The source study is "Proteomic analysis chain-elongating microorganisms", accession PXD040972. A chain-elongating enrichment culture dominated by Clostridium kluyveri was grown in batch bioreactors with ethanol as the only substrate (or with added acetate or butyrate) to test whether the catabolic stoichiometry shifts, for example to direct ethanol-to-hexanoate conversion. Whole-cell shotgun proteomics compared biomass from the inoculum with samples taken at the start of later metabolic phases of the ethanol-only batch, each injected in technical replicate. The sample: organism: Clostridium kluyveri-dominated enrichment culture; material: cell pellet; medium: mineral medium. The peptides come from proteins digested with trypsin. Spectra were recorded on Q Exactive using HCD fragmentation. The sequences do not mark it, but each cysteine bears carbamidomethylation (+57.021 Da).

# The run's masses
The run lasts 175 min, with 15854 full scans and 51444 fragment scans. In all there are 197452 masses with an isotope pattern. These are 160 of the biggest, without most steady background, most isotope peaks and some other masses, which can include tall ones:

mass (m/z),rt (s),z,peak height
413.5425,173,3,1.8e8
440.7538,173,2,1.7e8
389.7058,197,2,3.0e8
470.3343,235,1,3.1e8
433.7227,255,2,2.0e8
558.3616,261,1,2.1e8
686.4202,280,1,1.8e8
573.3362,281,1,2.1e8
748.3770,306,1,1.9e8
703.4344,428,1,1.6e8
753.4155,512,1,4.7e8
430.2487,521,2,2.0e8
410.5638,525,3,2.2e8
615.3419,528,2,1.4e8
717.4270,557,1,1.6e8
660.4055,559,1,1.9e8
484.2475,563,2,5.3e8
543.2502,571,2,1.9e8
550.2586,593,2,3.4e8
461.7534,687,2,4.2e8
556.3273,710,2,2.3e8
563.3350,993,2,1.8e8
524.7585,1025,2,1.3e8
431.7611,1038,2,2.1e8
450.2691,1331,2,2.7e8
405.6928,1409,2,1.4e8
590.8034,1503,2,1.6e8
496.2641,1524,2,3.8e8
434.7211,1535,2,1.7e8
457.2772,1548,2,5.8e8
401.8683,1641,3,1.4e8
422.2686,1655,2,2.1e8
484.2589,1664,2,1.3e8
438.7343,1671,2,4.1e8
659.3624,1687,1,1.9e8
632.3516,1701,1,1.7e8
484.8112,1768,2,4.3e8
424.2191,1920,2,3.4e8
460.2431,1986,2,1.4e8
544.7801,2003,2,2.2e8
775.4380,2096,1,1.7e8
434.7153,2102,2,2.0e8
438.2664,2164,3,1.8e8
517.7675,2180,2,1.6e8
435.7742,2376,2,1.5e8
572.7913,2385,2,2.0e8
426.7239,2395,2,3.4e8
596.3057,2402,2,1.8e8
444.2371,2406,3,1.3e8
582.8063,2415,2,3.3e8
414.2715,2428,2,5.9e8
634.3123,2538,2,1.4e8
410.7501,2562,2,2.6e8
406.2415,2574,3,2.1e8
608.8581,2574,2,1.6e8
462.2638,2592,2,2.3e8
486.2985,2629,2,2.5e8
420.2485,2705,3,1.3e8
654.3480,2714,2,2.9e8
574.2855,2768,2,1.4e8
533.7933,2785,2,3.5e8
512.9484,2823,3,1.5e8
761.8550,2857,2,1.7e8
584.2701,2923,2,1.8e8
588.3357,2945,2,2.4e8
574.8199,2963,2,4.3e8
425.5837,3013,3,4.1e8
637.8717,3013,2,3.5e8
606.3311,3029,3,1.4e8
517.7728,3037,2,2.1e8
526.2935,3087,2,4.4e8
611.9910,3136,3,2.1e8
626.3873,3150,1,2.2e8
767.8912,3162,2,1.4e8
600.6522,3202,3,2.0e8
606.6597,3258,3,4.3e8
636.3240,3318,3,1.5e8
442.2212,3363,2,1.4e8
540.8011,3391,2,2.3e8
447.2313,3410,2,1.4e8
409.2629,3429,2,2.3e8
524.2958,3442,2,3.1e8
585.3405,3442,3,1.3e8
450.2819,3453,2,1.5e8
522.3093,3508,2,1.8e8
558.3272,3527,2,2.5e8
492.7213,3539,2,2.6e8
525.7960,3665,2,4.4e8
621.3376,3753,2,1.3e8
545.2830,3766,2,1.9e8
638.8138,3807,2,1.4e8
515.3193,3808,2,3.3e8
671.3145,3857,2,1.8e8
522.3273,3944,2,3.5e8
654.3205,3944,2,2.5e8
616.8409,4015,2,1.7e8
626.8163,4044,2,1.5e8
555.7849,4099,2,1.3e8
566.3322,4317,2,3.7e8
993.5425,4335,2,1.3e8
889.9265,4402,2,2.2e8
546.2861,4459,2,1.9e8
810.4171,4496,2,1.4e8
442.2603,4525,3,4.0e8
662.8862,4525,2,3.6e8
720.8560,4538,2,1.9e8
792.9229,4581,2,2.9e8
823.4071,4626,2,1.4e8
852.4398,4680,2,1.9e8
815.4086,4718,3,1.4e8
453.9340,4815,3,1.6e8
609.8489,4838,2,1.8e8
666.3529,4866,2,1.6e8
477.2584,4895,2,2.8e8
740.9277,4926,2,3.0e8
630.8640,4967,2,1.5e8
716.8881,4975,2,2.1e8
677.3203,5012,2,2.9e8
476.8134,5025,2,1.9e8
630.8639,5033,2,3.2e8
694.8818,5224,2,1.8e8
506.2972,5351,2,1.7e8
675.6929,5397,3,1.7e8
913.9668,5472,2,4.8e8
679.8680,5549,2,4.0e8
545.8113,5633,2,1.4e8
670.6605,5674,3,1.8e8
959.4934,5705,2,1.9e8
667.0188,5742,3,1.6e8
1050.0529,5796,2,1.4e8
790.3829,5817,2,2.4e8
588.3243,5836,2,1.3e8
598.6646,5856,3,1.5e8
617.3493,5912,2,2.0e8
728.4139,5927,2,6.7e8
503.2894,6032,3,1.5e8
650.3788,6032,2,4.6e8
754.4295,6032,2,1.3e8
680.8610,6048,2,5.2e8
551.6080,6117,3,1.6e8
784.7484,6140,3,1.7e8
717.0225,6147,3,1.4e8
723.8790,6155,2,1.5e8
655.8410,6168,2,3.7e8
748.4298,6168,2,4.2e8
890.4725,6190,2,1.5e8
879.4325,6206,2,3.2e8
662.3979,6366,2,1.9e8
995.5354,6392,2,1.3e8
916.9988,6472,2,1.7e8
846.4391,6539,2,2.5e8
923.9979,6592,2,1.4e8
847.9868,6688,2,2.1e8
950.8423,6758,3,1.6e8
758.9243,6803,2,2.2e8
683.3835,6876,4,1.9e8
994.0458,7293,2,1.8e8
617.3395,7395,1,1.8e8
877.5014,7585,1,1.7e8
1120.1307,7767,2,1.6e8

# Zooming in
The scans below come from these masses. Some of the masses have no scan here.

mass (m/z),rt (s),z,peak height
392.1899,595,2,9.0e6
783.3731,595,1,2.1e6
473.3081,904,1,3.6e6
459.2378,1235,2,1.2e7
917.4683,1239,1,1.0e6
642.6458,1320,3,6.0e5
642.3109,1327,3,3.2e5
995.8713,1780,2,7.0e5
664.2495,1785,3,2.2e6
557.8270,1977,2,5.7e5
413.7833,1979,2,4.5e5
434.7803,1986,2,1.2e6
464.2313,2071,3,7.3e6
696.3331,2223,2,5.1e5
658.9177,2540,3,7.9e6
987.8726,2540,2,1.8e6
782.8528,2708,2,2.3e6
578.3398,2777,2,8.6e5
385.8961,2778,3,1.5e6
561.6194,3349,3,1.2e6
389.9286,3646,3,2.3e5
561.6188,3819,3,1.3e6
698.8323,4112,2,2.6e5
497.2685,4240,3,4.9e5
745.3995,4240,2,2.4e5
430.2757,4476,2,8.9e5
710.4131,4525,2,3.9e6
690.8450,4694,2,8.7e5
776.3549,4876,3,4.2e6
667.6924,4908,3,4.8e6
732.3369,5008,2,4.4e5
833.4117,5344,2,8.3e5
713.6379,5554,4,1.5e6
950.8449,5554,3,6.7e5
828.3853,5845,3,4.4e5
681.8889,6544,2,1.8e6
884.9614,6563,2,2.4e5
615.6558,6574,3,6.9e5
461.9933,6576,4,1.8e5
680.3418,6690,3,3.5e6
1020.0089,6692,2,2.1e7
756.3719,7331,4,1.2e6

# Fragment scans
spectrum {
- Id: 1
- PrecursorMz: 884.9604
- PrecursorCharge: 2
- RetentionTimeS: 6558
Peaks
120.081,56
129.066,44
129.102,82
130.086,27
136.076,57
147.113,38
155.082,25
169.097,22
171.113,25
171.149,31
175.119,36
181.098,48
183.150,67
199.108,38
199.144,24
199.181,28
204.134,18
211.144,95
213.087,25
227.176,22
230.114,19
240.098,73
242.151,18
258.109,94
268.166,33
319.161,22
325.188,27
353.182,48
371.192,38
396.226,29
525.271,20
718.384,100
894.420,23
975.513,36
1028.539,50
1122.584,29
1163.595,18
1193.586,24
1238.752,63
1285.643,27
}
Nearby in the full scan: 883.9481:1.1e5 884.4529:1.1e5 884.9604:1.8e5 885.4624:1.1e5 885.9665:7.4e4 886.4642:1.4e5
Likeliest peptide: EQIIYFGTVPLMTEK (strong, 95%)
Peak annotations: y1 +K (147.113), y6 (718.384), y9 +GTV (975.513), y10 +F (1122.584), y11 +Y (1285.643), b2 +EQ (258.109), b3 +I (371.192), y1-H2O (129.102), y1-NH3 (130.086), b2-H2O (240.098), b3-H2O (353.182), a2 (230.114), internal PL-CO (183.150), internal II-CO (199.181), internal PL (211.144), internal II (227.176), internal QI (242.151), immonium F (120.081), immonium Y (136.076)

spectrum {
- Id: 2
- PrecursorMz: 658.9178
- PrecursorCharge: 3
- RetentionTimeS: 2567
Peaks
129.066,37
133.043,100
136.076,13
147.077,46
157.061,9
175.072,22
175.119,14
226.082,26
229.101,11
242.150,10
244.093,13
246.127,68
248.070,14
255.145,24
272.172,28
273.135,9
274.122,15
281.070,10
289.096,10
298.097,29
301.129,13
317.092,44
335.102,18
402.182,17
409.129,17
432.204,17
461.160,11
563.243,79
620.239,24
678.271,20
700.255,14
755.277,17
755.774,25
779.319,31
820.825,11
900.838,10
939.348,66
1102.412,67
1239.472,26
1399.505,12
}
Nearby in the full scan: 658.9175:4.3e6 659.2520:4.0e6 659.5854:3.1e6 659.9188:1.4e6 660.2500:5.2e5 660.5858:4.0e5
Likeliest peptide: SSCIQCHYCTDMCPR (very strong, 99%)
Peak annotations: y1 +R (175.119), y2 +P (272.172), y3 +C (432.204), y4 +M (563.243), y5 +D (678.271), y6 +T (779.319), y7 +C (939.348), y8 +Y (1102.412), y9 +H (1239.472), y9^2 (620.239), y10 +C (1399.505), y10^2 (700.255), y12^2 +IQ (820.825), y13^2 +C (900.838), b2 +SS (175.072), b3 +C (335.102), y2-NH3 (255.145), y11-H2O^2 (755.277), y11-NH3^2 (755.774), b2-H2O (157.061), b3-H2O (317.092), a2 (147.077), internal IQ (242.150), internal CI-CO (246.127), internal SC (248.070), internal HY-CO (273.135), internal CI (274.122), internal QC (289.096), internal CH (298.097), internal HY (301.129), internal CIQ (402.182), internal CHY (461.160), immonium C(cam) (133.043), immonium Y (136.076)

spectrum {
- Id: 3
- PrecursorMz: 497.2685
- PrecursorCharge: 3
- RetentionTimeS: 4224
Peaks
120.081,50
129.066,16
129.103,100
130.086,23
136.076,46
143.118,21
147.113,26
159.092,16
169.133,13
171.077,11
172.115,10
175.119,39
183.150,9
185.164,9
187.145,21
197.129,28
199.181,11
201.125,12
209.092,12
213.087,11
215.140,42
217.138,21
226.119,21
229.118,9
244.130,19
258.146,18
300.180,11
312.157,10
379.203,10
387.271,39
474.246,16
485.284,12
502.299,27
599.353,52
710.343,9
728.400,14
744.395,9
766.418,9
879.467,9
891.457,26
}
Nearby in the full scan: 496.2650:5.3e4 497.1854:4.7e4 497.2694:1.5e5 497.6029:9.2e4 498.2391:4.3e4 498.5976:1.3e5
Likeliest peptide: EILDKYEPDVIR (strong, 90%)
Peak annotations: y1 +R (175.119), y3 +VI (387.271), y4 +D (502.299), y5 +P (599.353), y5^2 (300.180), y6 +E (728.400), b6-H2O (744.395), a2 (215.140), internal PDV (312.157), immonium Y (136.076)

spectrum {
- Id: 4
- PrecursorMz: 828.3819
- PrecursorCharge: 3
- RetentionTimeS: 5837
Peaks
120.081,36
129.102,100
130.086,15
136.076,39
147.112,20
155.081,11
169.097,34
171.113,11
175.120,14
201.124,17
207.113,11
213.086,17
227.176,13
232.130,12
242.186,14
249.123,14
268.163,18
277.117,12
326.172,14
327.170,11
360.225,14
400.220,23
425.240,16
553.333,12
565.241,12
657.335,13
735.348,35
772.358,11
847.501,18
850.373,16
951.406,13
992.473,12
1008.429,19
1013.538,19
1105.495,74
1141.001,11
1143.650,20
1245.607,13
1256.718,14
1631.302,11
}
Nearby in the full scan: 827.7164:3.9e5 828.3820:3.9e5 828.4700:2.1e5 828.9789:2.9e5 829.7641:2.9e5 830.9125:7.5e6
Likeliest peptide: LKPDIVTMDMTMPGTDGIECTR via the M+2 peak (strong, 90%)
Peak annotations: y1 +R (175.120), y4 +ECT (565.241), y6 +GI (735.348), y7 +D (850.373), y8 +T (951.406), y9 +G (1008.429), y10 +P (1105.495), b2 +LK (242.186), b9 (1013.538), b11 +MT (1245.607), internal PDI (326.172), internal PDIV (425.240)

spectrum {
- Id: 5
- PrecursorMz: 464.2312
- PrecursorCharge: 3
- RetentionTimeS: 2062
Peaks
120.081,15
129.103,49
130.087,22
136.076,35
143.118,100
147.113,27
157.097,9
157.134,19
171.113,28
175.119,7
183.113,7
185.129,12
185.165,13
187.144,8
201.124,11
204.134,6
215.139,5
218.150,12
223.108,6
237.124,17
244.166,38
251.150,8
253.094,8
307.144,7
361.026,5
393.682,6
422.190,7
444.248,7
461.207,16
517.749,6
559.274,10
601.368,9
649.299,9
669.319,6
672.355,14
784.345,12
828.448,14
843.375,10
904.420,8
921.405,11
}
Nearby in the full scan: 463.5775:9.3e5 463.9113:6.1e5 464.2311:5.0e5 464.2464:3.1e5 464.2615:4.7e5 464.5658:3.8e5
Likeliest peptide: AVITYGHDLNCK (very strong, 99%)
Peak annotations: y1 +K (147.113), y2 +C (307.144), y5 +DLN (649.299), y6^2 +H (393.682), y7 +G (843.375), y7^2 (422.190), b2 +AV (171.113), y1-H2O (129.103), y1-NH3 (130.087), a2 (143.118), internal IT-CO (187.144), internal IT (215.139), internal HD (253.094), immonium Y (136.076)

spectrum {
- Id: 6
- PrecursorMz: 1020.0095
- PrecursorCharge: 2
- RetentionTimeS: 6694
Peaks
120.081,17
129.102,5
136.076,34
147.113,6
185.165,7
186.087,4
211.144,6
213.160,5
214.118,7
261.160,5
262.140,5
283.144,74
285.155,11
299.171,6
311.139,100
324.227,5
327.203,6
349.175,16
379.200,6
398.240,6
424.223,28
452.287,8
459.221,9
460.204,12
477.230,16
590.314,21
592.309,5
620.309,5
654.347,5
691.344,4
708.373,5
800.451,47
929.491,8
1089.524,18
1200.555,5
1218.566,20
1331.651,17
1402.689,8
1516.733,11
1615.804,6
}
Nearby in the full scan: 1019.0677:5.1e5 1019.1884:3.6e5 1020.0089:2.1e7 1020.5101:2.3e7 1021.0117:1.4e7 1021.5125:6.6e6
Likeliest peptide: YFIVNALECEPLLQSDK (very strong, 99%)
Peak annotations: y1 +K (147.113), y2 +D (262.140), y3 +S (349.175), y4 +Q (477.230), y5 +L (590.314), y7 +PL (800.451), y8 +E (929.491), y9 +C (1089.524), y10 +E (1218.566), y11 +L (1331.651), y12 +A (1402.689), y13 +N (1516.733), y14 +V (1615.804), b2 +YF (311.139), b3 +I (424.223), b6 +VNA (708.373), y1-H2O (129.102), y4-H2O (459.221), y4-NH3 (460.204), y10-H2O (1200.555), b5-NH3 (620.309), b6-NH3 (691.344), a2 (283.144), internal IV-CO (185.165), internal NA (186.087), internal PL (211.144), internal IV (213.160), internal VN (214.118), internal FI (261.160), internal VNA (285.155), internal NAL (299.171), internal PLL (324.227), internal IVN (327.203), internal IVNA (398.240), internal PLLQ (452.287), internal PLLQSD (654.347), immonium F (120.081), immonium Y (136.076)

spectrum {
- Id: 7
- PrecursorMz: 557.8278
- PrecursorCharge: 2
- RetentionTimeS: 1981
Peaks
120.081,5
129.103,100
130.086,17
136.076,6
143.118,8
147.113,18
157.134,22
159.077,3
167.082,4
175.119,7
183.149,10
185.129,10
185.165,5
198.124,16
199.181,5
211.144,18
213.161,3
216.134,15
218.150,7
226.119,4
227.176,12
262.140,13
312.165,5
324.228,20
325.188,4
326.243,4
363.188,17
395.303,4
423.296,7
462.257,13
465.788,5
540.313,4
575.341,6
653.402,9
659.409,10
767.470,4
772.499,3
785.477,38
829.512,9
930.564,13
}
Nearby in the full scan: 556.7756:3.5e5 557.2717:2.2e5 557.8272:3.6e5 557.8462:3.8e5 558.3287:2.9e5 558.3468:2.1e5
Likeliest peptide: GGSKPLIVTDK (very strong, 99%)
Peak annotations: y1 +K (147.113), y2 +D (262.140), y3 +T (363.188), y4 +V (462.257), y5 +I (575.341), y7 +PL (785.477), b6 (540.313), b7 +I (653.402), y1-H2O (129.103), y1-NH3 (130.086), y7-H2O (767.470), b4-H2O (312.165), internal PLI (324.228), internal LIV (326.243), internal PLIV (423.296)

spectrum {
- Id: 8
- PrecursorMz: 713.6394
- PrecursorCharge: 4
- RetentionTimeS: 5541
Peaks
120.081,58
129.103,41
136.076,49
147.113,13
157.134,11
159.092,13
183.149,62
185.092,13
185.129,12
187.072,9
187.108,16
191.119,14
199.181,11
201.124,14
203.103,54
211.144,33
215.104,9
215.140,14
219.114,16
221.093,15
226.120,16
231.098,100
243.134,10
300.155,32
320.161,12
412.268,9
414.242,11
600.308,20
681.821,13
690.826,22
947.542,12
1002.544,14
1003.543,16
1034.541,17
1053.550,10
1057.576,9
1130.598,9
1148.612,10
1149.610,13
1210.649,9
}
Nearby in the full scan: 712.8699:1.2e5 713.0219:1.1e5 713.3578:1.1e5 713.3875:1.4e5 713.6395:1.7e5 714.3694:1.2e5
Likeliest peptide: TEIPIPMDKPQVGSILQYDVNVHKK via the M+2 peak (strong, 90%)
Peak annotations: y1 +K (147.113), y3 +HK (412.268), y8 (1002.544), y9 +Q (1130.598), y20^2 (1148.612), b2 +TE (231.098), y1-H2O (129.103), a2 (203.103), immonium Y (136.076), y8 13C (1003.543)

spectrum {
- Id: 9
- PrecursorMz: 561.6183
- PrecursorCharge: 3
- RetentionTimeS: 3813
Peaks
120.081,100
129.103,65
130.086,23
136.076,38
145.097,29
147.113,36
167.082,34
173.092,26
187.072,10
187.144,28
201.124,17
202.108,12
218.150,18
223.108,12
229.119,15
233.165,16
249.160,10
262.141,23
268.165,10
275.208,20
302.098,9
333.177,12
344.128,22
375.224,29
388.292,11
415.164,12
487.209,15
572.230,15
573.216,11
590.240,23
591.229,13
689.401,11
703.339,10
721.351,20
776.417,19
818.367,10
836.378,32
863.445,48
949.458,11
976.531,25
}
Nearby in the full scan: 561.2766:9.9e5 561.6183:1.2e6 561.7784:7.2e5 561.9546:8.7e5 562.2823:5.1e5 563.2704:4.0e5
Likeliest peptide: QMFNSVISSGEDIKK (strong, 90%)
Peak annotations: y1 +K (147.113), y2 +K (275.208), y3 +I (388.292), y7 (776.417), y8 +S (863.445), y9 +I (976.531), y1-H2O (129.103), y1-NH3 (130.086), b5-H2O (590.240), b5-NH3 (591.229), internal GED (302.098), immonium F (120.081)

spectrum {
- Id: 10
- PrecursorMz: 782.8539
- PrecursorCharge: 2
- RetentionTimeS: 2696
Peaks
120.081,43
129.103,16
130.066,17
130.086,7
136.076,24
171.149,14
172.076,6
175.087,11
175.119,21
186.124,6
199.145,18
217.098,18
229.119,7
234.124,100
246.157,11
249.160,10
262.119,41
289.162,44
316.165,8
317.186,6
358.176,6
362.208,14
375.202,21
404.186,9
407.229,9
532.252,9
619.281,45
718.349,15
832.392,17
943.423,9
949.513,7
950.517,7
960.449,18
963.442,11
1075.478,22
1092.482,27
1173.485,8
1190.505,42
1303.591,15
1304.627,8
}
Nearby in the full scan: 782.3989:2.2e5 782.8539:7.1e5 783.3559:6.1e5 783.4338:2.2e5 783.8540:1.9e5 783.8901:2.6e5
Likeliest peptide: NFIDDQNVSQDNR (very strong, 99%)
Peak annotations: y1 +R (175.119), y2 +N (289.162), y3 +D (404.186), y4 +Q (532.252), y5 +S (619.281), y6 +V (718.349), y7 +N (832.392), y8 +Q (960.449), y9 +D (1075.478), y10 +D (1190.505), y11 +I (1303.591), b2 +NF (262.119), b3 +I (375.202), y8-NH3 (943.423), y10-NH3 (1173.485), b3-NH3 (358.176), a2 (234.124), internal ID (229.119), immonium F (120.081)

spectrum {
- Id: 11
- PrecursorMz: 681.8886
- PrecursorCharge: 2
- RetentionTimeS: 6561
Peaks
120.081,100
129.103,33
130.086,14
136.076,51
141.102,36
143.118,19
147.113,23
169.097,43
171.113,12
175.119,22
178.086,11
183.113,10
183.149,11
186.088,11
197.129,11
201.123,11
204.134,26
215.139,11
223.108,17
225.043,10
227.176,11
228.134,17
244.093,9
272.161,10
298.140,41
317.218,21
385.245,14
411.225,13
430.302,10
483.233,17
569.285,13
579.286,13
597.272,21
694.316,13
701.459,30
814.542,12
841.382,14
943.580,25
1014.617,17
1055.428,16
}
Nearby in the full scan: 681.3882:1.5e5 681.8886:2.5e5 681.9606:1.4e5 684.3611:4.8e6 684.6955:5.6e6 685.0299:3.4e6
Likeliest peptide: YSPAEISAIILGK via the M+1 peak (very strong, 99%)
Peak annotations: y1 +K (147.113), y2 +G (204.134), y3 +L (317.218), y4 +I (430.302), y7 +SAI (701.459), y8 +I (814.542), y9 +E (943.580), y10 +A (1014.617), y1-H2O (129.103), y1-NH3 (130.086), a2 (223.108), internal ISA (272.161), internal PAE (298.140), internal ISAI (385.245), internal PAEI (411.225), immonium Y (136.076)

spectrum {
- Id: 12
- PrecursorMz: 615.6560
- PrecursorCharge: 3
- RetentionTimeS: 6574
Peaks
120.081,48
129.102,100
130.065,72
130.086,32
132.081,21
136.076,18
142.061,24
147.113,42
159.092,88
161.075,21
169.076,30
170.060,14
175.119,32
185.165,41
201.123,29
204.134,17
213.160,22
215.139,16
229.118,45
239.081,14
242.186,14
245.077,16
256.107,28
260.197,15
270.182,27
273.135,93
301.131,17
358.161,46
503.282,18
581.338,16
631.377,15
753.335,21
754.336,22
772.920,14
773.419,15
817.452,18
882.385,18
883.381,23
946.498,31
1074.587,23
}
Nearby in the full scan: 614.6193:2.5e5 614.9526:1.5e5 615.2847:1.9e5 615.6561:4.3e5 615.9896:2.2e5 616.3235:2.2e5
Likeliest peptide: NWLDEIKEWKENLK (very strong, 99%)
Peak annotations: y1 +K (147.113), y2 +L (260.197), y4 +EN (503.282), y5 +K (631.377), y6 +W (817.452), y7 +E (946.498), y8 +K (1074.587), y12^2 (772.920), b2 +NW (301.131), y1-H2O (129.102), y1-NH3 (130.086), y2-H2O (242.186), b6-NH3 (754.336), a2 (273.135), internal LDE (358.161), immonium W (159.092), y12^2 13C (773.419)

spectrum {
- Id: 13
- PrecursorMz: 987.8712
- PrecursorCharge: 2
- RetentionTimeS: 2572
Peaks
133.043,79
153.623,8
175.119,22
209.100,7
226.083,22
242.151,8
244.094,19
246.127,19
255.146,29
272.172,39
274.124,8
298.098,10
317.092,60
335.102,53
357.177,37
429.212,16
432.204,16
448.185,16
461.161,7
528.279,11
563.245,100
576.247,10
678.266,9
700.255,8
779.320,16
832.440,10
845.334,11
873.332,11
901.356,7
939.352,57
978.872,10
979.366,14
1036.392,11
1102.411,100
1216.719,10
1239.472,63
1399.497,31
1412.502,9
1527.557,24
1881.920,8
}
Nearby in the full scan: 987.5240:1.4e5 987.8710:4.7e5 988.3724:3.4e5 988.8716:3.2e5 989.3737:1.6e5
The same neutral mass as scan 2, at another charge and at about the same time. The peaks in common include that scan's y4, y5, y6, y7, y8, y9, y10 and y10^2.
Likeliest peptide: SSCIQCHYCTDMCPR (very strong, 99%)
Peak annotations: y1 +R (175.119), y2 +P (272.172), y3 +C (432.204), y4 +M (563.245), y5 +D (678.266), y6 +T (779.320), y7 +C (939.352), y8 +Y (1102.411), y9 +H (1239.472), y10 +C (1399.497), y10^2 (700.255), y11 +Q (1527.557), b3 +SSC (335.102), b4 +I (448.185), b5 +Q (576.247), b7 +CH (873.332), b8 +Y (1036.392), b11 +CTD (1412.502), y2-NH3 (255.146), b3-H2O (317.092), a7 (845.334), p-H2O^2 (978.872), p-NH3^2 (979.366), internal IQ (242.151), internal CI-CO (246.127), internal CI (274.124), internal CH (298.098), internal CHY (461.161), immonium C(cam) (133.043)

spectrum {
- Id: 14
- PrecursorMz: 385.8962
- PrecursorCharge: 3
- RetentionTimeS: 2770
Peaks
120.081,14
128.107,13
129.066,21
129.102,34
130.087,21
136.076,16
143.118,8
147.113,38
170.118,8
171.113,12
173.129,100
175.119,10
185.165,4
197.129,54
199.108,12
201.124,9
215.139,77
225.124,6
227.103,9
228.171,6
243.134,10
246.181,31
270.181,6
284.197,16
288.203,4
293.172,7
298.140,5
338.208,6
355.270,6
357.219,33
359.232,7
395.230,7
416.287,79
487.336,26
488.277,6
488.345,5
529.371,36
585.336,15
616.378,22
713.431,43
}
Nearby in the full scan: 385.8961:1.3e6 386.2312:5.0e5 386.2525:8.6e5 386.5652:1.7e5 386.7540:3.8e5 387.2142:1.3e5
Likeliest peptide: SIEIPEAIRK (very strong, 99%)
Peak annotations: y1 +K (147.113), y4 +AIR (487.336), y5 +E (616.378), y6 +P (713.431), y6^2 (357.219), b2 +SI (201.124), y1-H2O (129.102), y1-NH3 (130.087), a2 (173.129), internal PEA (298.140)

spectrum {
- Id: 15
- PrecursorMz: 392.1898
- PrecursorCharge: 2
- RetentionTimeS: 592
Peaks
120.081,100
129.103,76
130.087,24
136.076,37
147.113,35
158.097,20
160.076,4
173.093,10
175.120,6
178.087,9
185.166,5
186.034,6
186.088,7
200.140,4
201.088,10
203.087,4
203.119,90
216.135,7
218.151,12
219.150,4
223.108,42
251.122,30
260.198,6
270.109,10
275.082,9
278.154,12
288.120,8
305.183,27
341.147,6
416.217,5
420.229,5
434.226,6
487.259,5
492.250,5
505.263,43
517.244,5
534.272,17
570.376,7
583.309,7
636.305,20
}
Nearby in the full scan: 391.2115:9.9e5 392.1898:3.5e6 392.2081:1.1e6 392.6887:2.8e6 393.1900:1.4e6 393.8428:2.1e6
Likeliest peptide: FMAESAK (very strong, 99%)
Peak annotations: y1 +K (147.113), y2 +A (218.151), y3 +S (305.183), y4 +E (434.226), y5 +A (505.263), y6 +M (636.305), y1-H2O (129.103), y1-NH3 (130.087), y2-H2O (200.140), y4-H2O (416.217), a2 (251.122), internal AE-CO (173.093), internal AE (201.088), internal MA (203.087), internal AES-H2O (270.109), internal AES (288.120), immonium F (120.081)

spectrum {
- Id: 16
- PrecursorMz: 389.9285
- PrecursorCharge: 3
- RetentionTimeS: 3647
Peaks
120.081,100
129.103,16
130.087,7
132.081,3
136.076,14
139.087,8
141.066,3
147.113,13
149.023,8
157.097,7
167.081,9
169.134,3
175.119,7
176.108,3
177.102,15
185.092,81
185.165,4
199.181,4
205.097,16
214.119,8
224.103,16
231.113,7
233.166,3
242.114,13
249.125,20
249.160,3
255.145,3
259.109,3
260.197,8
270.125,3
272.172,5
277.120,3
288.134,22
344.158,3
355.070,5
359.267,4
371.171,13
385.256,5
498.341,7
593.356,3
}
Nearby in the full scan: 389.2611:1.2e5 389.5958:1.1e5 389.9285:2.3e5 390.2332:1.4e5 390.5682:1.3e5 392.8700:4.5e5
Likeliest peptide: VKDVIIIIPR via the M+2 peak (moderate, 70%)
Peak annotations: y1 +R (175.119), y2 +P (272.172), y3 +I (385.256), y4 +I (498.341), y2-NH3 (255.145)

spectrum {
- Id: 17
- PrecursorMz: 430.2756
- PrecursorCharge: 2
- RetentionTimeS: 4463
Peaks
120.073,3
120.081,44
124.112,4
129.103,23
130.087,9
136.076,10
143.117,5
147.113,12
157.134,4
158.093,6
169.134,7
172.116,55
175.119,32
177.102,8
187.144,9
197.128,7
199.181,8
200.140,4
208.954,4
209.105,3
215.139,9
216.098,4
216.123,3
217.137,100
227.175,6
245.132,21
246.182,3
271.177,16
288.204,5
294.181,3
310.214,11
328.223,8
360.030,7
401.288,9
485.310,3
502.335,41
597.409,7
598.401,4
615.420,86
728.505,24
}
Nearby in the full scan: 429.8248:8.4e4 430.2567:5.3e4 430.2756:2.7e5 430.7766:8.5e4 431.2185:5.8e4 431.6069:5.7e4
Likeliest peptide: MLLTIIR (very strong, 99%)
Peak annotations: y1 +R (175.119), y2 +I (288.204), y3 +I (401.288), y4 +T (502.335), y5 +L (615.420), y6 +L (728.505), b2 +ML (245.132), y1-NH3 (158.093), y2-NH3 (271.177), y4-NH3 (485.310), y5-H2O (597.409), a2 (217.137), internal LT-CO (187.144), internal LT-H2O (197.128), internal LL-CO (199.181), internal LT (215.139), internal LL (227.175), internal LLT-H2O (310.214), internal LLT (328.223)

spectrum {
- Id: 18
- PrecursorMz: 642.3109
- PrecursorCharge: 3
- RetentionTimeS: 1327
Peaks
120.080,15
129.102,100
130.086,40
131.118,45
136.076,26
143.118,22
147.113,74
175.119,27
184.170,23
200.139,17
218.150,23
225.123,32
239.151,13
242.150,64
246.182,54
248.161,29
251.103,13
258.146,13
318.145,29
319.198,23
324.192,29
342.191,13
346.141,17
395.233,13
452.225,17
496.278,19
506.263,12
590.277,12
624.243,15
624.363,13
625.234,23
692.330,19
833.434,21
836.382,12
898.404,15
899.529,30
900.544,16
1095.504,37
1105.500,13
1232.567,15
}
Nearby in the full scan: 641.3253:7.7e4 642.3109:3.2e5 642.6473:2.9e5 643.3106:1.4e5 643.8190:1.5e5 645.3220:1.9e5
Likeliest peptide: IQVGSAHHSTSQGEMEVK (strong, 90%)
Peak annotations: y1 +K (147.113), y2 +V (246.182), y4 +ME (506.263), y6 +GE (692.330), y10 (1095.504), y11 +H (1232.567), b2 +IQ (242.150), y1-H2O (129.102), y1-NH3 (130.086), b2-NH3 (225.123), b3-NH3 (324.192)

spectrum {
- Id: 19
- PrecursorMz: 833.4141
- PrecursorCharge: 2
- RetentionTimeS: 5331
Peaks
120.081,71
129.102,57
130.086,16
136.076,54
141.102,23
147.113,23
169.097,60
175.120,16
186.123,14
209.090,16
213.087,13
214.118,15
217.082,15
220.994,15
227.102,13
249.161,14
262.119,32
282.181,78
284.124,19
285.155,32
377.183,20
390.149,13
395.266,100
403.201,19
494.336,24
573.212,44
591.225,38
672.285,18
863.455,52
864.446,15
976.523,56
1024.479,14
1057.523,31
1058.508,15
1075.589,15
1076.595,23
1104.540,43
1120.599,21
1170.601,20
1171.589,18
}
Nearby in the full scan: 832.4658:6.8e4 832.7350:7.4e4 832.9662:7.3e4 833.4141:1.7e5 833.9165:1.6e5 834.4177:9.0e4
Compared with scan 9, the neutral mass is about 17.02 Da lighter. The peaks in common include scan 9's y1, y8 and y9.
Likeliest peptide: [Gln->pyro-Glu]-QMFNSVISSGEDIKK (strong, 90%)
Peak annotations: y1 +K (147.113), y8 (863.455), y9 +I (976.523), y10 +V (1075.589), b3 +[Gln->pyro-Glu]-QMF (390.149), b5 +NS (591.225), y1-H2O (129.102), y1-NH3 (130.086), b5-H2O (573.212), b6-H2O (672.285), immonium F (120.081)

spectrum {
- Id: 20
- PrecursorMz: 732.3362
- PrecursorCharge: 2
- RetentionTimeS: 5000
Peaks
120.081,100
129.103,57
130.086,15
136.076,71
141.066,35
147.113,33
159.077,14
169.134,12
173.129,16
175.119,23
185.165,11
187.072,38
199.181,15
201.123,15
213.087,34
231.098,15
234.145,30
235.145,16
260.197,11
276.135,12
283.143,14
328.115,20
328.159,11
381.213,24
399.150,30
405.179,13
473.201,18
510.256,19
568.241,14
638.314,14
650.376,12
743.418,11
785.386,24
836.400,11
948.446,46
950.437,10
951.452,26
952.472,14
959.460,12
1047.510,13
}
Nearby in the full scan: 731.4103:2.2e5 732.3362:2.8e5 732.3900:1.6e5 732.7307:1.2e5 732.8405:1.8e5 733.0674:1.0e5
Likeliest peptide: ADETVYFQEFSK (very strong, 99%)
Peak annotations: y1 +K (147.113), y2 +S (234.145), y3 +F (381.213), y4 +E (510.256), y5 +Q (638.314), y6 +F (785.386), y7 +Y (948.446), y8 +V (1047.510), b2 +AD (187.072), y1-H2O (129.103), y1-NH3 (130.086), b4-H2O (399.150), a2 (159.077), internal TV-CO (173.129), internal TV (201.123), internal ET-H2O (213.087), internal ET (231.098), internal FQ (276.135), internal FQE (405.179), internal YFQE (568.241), immonium F (120.081), immonium Y (136.076)

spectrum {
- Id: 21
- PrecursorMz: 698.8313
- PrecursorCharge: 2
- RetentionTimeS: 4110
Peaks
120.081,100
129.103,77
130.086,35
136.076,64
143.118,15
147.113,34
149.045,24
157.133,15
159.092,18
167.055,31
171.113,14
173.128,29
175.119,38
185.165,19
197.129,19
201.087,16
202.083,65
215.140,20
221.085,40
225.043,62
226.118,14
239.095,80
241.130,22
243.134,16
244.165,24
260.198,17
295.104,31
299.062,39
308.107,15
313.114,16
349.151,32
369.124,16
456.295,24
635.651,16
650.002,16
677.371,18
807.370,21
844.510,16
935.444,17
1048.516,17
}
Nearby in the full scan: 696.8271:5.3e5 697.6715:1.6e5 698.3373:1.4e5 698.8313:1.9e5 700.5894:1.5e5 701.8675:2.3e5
Likeliest peptide: SNFLQSSEEDLK (strong, 85%)
Peak annotations: y1 +K (147.113), y2 +L (260.198), y7 (807.370), y8 +Q (935.444), y9 +L (1048.516), b2 +SN (202.083), b3 +F (349.151), y1-H2O (129.103), y1-NH3 (130.086), immonium F (120.081)

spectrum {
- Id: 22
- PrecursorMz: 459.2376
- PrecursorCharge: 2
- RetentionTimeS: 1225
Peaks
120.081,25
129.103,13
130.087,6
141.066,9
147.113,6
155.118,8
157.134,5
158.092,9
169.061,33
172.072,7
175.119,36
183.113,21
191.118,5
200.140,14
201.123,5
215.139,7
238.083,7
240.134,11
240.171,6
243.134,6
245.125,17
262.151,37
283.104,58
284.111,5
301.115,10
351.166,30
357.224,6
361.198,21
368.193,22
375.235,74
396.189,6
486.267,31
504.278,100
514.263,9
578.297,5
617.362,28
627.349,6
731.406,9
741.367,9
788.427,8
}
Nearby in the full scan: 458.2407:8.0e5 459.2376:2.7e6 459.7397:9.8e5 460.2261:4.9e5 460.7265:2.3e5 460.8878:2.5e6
Likeliest peptide: EGQVELSR (very strong, 99%)
Peak annotations: y1 +R (175.119), y2 +S (262.151), y3 +L (375.235), y4 +E (504.278), y6 +QV (731.406), y7 +G (788.427), y1-NH3 (158.092), y2-NH3 (245.125), y3-H2O (357.224), y4-H2O (486.267), b2-H2O (169.061), b4-H2O (396.189), internal LS-H2O (183.113), internal LS (201.123), internal EL-CO (215.139), internal EL (243.134)

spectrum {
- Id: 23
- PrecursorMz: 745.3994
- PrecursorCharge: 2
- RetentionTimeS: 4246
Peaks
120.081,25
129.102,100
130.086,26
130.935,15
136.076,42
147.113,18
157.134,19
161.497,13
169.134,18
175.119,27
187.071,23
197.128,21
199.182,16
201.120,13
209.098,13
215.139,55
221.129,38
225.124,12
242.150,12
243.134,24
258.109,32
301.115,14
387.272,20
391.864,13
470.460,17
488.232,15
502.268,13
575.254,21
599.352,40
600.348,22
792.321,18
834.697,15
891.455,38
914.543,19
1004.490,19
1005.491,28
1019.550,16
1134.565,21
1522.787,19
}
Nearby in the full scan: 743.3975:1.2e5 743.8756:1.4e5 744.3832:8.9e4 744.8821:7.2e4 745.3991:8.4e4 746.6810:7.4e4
Same neutral mass as scan 3, at another charge and at about the same time. The peaks in common include scan 3's y1, y3 and y5.
Likeliest peptide: EILDKYEPDVIR (very strong, 99%)
Peak annotations: y1 +R (175.119), y3 +VI (387.272), y5 +PD (599.352), y8 +KYE (1019.550), b2 +EI (243.134), b7 (891.455), b2-H2O (225.124), a2 (215.139), immonium Y (136.076)

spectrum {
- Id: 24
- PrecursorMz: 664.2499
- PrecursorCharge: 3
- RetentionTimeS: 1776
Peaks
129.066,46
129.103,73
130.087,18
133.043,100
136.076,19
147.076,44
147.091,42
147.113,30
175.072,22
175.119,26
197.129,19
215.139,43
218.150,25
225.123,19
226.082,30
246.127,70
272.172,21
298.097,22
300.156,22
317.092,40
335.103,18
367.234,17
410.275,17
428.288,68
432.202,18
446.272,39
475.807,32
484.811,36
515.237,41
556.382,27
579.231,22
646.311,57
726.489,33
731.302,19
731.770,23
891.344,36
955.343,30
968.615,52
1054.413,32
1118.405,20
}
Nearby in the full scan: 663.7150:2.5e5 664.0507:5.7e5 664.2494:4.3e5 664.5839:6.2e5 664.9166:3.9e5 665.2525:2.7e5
Against scan 2, the neutral mass is about 16.00 Da heavier. Recurring here: scan 2's b2, b3, y1, y2 and y3. Shifted by that mass: that scan's y4 to 579.231, y7 to 955.343, y8 to 1118.405.
Likeliest peptide: SSCIQCHYCTDM[Oxidation]CPR (very strong, 99%)
Peak annotations: y1 +R (175.119), y2 +P (272.172), y3 +C (432.202), y4 +M[Oxidation] (579.231), y7 +CTD (955.343), y8 +Y (1118.405), b2 +SS (175.072), b3 +C (335.103), y4-CH4SO (515.237), y7-CH4SO (891.344), y8-CH4SO (1054.413), b3-H2O (317.092), a2 (147.076), immonium C(cam) (133.043), immonium Y (136.076)

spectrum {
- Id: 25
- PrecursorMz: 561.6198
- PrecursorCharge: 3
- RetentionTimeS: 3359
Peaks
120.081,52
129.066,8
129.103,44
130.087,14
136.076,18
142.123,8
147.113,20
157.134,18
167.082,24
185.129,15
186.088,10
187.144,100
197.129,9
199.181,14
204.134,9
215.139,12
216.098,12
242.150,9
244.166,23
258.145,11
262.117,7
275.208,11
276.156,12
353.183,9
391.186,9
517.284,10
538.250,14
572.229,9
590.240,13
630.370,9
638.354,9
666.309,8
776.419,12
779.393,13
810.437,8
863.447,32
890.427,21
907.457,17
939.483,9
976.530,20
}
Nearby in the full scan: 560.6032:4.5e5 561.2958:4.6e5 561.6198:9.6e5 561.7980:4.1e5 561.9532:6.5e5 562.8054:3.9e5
Same precursor as scan 9, but 8 min earlier. Shared peaks include that scan's y1, y2, y7, y8 and y9.
Likeliest peptide: QMFNSVISSGEDIKK (strong, 90%)
Peak annotations: y1 +K (147.113), y2 +K (275.208), y7 (776.419), y8 +S (863.447), y9 +I (976.530), y1-H2O (129.103), y1-NH3 (130.087), b5-H2O (590.240), immonium F (120.081)

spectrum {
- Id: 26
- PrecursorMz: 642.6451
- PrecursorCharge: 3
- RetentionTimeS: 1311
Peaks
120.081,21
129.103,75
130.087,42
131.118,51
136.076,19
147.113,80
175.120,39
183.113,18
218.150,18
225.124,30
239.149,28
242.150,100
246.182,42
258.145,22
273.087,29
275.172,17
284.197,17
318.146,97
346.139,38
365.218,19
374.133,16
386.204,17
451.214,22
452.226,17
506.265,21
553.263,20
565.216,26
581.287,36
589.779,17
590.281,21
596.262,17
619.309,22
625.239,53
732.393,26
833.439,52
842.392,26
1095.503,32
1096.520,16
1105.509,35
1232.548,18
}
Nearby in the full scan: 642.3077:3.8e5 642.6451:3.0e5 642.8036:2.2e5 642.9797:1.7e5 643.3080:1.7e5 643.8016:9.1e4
Likeliest peptide: IQVGSAHHSTSQGEMEVK via the M+1 peak (strong, 90%)
Peak annotations: y1 +K (147.113), y2 +V (246.182), y4 +ME (506.265), y10 (1095.503), y11 +H (1232.548), y16^2 (842.392), b2 +IQ (242.150), y1-H2O (129.103), y1-NH3 (130.087), b2-NH3 (225.124)

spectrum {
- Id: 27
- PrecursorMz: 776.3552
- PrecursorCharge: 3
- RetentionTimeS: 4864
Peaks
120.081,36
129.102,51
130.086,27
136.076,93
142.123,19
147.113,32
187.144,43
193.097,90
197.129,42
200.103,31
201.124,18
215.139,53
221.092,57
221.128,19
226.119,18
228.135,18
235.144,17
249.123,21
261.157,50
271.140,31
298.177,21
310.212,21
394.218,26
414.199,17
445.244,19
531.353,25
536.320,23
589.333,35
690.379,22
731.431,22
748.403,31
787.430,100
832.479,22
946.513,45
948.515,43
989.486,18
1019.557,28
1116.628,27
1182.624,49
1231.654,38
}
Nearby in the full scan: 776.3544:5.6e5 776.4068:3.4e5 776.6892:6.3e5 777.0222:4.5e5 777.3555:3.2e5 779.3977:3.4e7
Likeliest peptide: ITLTFESDDNDSSDPTTNINK (strong, 90%)
Peak annotations: y1 +K (147.113), y2 +N (261.157), y5 +TNI (589.333), y6 +T (690.379), y7 +P (787.430), y7^2 (394.218), y9 +SD (989.486), b2 +IT (215.139), y1-H2O (129.102), y1-NH3 (130.086), b2-H2O (197.129), b3-H2O (310.212), a2 (187.144), internal PTTN (414.199), immonium F (120.081)

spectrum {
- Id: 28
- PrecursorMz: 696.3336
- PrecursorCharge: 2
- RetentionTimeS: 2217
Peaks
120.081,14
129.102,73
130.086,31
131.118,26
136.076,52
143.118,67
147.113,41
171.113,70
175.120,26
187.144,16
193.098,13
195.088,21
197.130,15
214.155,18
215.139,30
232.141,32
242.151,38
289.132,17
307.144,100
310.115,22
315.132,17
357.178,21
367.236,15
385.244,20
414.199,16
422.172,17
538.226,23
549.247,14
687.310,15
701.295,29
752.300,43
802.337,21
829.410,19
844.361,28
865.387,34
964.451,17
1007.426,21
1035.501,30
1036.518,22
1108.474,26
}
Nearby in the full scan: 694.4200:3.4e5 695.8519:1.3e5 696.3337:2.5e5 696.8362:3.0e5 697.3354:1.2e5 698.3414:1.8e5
Compared with scan 5, this peptide measures about 0.98 Da heavier. The peaks in common include that scan's b2, y1 and y2. Shifted by that mass: scan 5's y7 to 844.361.
Likeliest peptide: AVITYGHDLN[Deamidated]CK (very strong, 99%)
Peak annotations: y1 +K (147.113), y2 +C (307.144), y3 +N[Deamidated] (422.172), y7 (844.361), y8 +Y (1007.426), y9 +T (1108.474), b2 +AV (171.113), b4 +IT (385.244), y1-H2O (129.102), y1-NH3 (130.086), y2-H2O (289.132), b4-H2O (367.236), a2 (143.118), internal IT-CO (187.144), internal GH (195.088), internal IT-H2O (197.130), internal IT (215.139), internal GHD (310.115), immonium Y (136.076)

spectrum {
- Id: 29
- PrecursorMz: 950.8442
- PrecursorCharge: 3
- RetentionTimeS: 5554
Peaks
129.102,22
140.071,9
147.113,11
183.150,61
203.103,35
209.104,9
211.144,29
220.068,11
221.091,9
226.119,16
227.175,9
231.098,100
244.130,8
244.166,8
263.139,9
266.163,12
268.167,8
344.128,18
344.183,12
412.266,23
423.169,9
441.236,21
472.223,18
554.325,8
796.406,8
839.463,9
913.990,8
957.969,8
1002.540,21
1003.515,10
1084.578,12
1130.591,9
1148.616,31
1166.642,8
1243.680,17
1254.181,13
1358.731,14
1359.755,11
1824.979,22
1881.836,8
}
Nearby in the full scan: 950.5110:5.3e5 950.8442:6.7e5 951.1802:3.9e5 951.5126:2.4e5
Likeliest peptide: TEIPIPMDKPQVGSILQYDVNVHKK via the M+1 peak (strong, 90%)
Peak annotations: y1 +K (147.113), y3 +HK (412.266), y7 (839.463), y8 +Y (1002.540), y9 +Q (1130.591), y10 +L (1243.680), y16 (1824.979), y20^2 (1148.616), b2 +TE (231.098), b3 +I (344.183), b4 +P (441.236), b5 +I (554.325), y1-H2O (129.102), a2 (203.103), internal IP-CO (183.150), internal IP (211.144), internal PQ (226.119), internal IL (227.175), internal DK (244.130), internal HK (266.163), internal PMD (344.128), internal PMDK (472.223)

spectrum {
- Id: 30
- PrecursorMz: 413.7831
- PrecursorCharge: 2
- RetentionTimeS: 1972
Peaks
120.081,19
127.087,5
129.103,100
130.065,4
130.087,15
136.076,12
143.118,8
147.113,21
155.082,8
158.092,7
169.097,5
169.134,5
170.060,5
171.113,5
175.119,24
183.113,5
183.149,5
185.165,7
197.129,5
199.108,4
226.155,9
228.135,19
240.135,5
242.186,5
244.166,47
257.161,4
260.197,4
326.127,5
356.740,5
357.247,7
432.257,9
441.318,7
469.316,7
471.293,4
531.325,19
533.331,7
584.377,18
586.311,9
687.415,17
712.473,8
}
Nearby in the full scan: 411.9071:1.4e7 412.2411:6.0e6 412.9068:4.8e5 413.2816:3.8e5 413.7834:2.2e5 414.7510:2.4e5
Likeliest peptide: IKINIPK via the M+1 peak (very strong, 99%)
Peak annotations: y1 +K (147.113), y2 +P (244.166), y3 +I (357.247), y4 +N (471.293), y5 +I (584.377), y6 +K (712.473), y6^2 (356.740), b2 +IK (242.186), b4 +IN (469.316), y1-H2O (129.103), y1-NH3 (130.087), b4-H2O^2 (226.155), a4 (441.318)

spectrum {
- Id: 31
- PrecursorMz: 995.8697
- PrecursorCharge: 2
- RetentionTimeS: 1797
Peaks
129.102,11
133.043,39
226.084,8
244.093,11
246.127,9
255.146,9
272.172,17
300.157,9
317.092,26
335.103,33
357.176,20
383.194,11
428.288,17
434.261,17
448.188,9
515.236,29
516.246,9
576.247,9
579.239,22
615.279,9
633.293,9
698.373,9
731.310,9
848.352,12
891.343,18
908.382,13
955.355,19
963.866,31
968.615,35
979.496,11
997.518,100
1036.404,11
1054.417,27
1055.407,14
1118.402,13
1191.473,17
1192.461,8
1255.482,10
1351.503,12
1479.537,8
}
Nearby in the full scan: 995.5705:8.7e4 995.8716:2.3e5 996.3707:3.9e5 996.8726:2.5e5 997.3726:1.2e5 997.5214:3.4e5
Same neutral mass as scan 24, in a different charge state and at about the same time. Shared peaks include scan 24's b3, y2, y4, y7 and y8.
Likeliest peptide: SSCIQCHYCTDM[Oxidation]CPR (very strong, 99%)
Peak annotations: y2 +PR (272.172), y4 +M[Oxidation]C (579.239), y7 +CTD (955.355), y8 +Y (1118.402), y9 +H (1255.482), b3 +SSC (335.103), b4 +I (448.188), b5 +Q (576.247), b8 +CHY (1036.404), y2-NH3 (255.146), y7-CH4SO (891.343), y8-CH4SO (1054.417), y9-CH4SO (1191.473), y10-CH4SO (1351.503), b3-H2O (317.092), immonium C(cam) (133.043)

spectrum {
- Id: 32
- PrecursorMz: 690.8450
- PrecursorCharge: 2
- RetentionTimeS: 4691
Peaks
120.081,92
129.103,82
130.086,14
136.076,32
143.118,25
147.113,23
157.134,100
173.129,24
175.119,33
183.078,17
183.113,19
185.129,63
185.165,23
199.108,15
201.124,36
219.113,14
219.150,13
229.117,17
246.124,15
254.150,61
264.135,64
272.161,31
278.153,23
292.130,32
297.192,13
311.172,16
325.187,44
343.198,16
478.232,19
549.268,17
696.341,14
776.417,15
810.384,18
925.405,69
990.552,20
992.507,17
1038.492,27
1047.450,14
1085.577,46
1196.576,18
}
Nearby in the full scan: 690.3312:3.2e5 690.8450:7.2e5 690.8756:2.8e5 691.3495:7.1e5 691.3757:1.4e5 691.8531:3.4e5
Likeliest peptide: ALSAIN[Deamidated]NFAAEMK (strong, 95%)
Peak annotations: y1 +K (147.113), y2 +M (278.153), y4 +AE (478.232), y5 +A (549.268), y6 +F (696.341), y7 +N (810.384), y8 +N[Deamidated] (925.405), y9 +I (1038.492), y11 +SA (1196.576), b2 +AL (185.129), b3 +S (272.161), b4 +A (343.198), y1-H2O (129.103), y1-NH3 (130.086), b3-H2O (254.150), b4-H2O (325.187), a2 (157.134), internal LS-CO (173.129), internal LS-H2O (183.113), internal LS (201.124), internal FA (219.113), internal IN[Deamidated] (229.117), immonium F (120.081)

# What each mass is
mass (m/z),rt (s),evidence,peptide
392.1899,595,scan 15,FMAESAK
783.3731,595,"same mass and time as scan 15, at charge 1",FMAESAK
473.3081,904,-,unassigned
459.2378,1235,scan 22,EGQVELSR
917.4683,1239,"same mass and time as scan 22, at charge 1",EGQVELSR
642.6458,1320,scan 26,IQVGSAHHSTSQGEMEVK via the M+1 peak
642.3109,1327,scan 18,IQVGSAHHSTSQGEMEVK
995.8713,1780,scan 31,SSCIQCHYCTDM[Oxidation]CPR
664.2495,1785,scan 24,SSCIQCHYCTDM[Oxidation]CPR
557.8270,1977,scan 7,GGSKPLIVTDK
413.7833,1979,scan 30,IKINIPK via the M+1 peak
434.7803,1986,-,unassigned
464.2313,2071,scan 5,AVITYGHDLNCK
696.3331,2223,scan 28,AVITYGHDLN[Deamidated]CK
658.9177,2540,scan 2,SSCIQCHYCTDMCPR
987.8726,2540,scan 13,SSCIQCHYCTDMCPR
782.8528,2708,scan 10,NFIDDQNVSQDNR
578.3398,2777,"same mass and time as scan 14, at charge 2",SIEIPEAIRK
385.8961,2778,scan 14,SIEIPEAIRK
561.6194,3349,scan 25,QMFNSVISSGEDIKK
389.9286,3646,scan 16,VKDVIIIIPR via the M+2 peak (uncertain)
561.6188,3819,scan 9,QMFNSVISSGEDIKK
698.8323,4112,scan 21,SNFLQSSEEDLK
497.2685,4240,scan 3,EILDKYEPDVIR
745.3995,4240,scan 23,EILDKYEPDVIR
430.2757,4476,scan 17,MLLTIIR
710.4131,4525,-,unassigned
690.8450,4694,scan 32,ALSAIN[Deamidated]NFAAEMK
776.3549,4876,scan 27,ITLTFESDDNDSSDPTTNINK
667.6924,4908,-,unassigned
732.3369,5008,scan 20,ADETVYFQEFSK
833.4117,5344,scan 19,[Gln->pyro-Glu]-QMFNSVISSGEDIKK
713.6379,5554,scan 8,TEIPIPMDKPQVGSILQYDVNVHKK via the M+2 peak
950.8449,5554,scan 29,TEIPIPMDKPQVGSILQYDVNVHKK via the M+1 peak
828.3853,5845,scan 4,LKPDIVTMDMTMPGTDGIECTR via the M+2 peak
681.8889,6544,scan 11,YSPAEISAIILGK via the M+1 peak
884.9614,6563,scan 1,EQIIYFGTVPLMTEK
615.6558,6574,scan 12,NWLDEIKEWKENLK
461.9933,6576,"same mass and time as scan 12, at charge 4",NWLDEIKEWKENLK
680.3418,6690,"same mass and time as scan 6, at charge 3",YFIVNALECEPLLQSDK
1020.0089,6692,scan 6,YFIVNALECEPLLQSDK
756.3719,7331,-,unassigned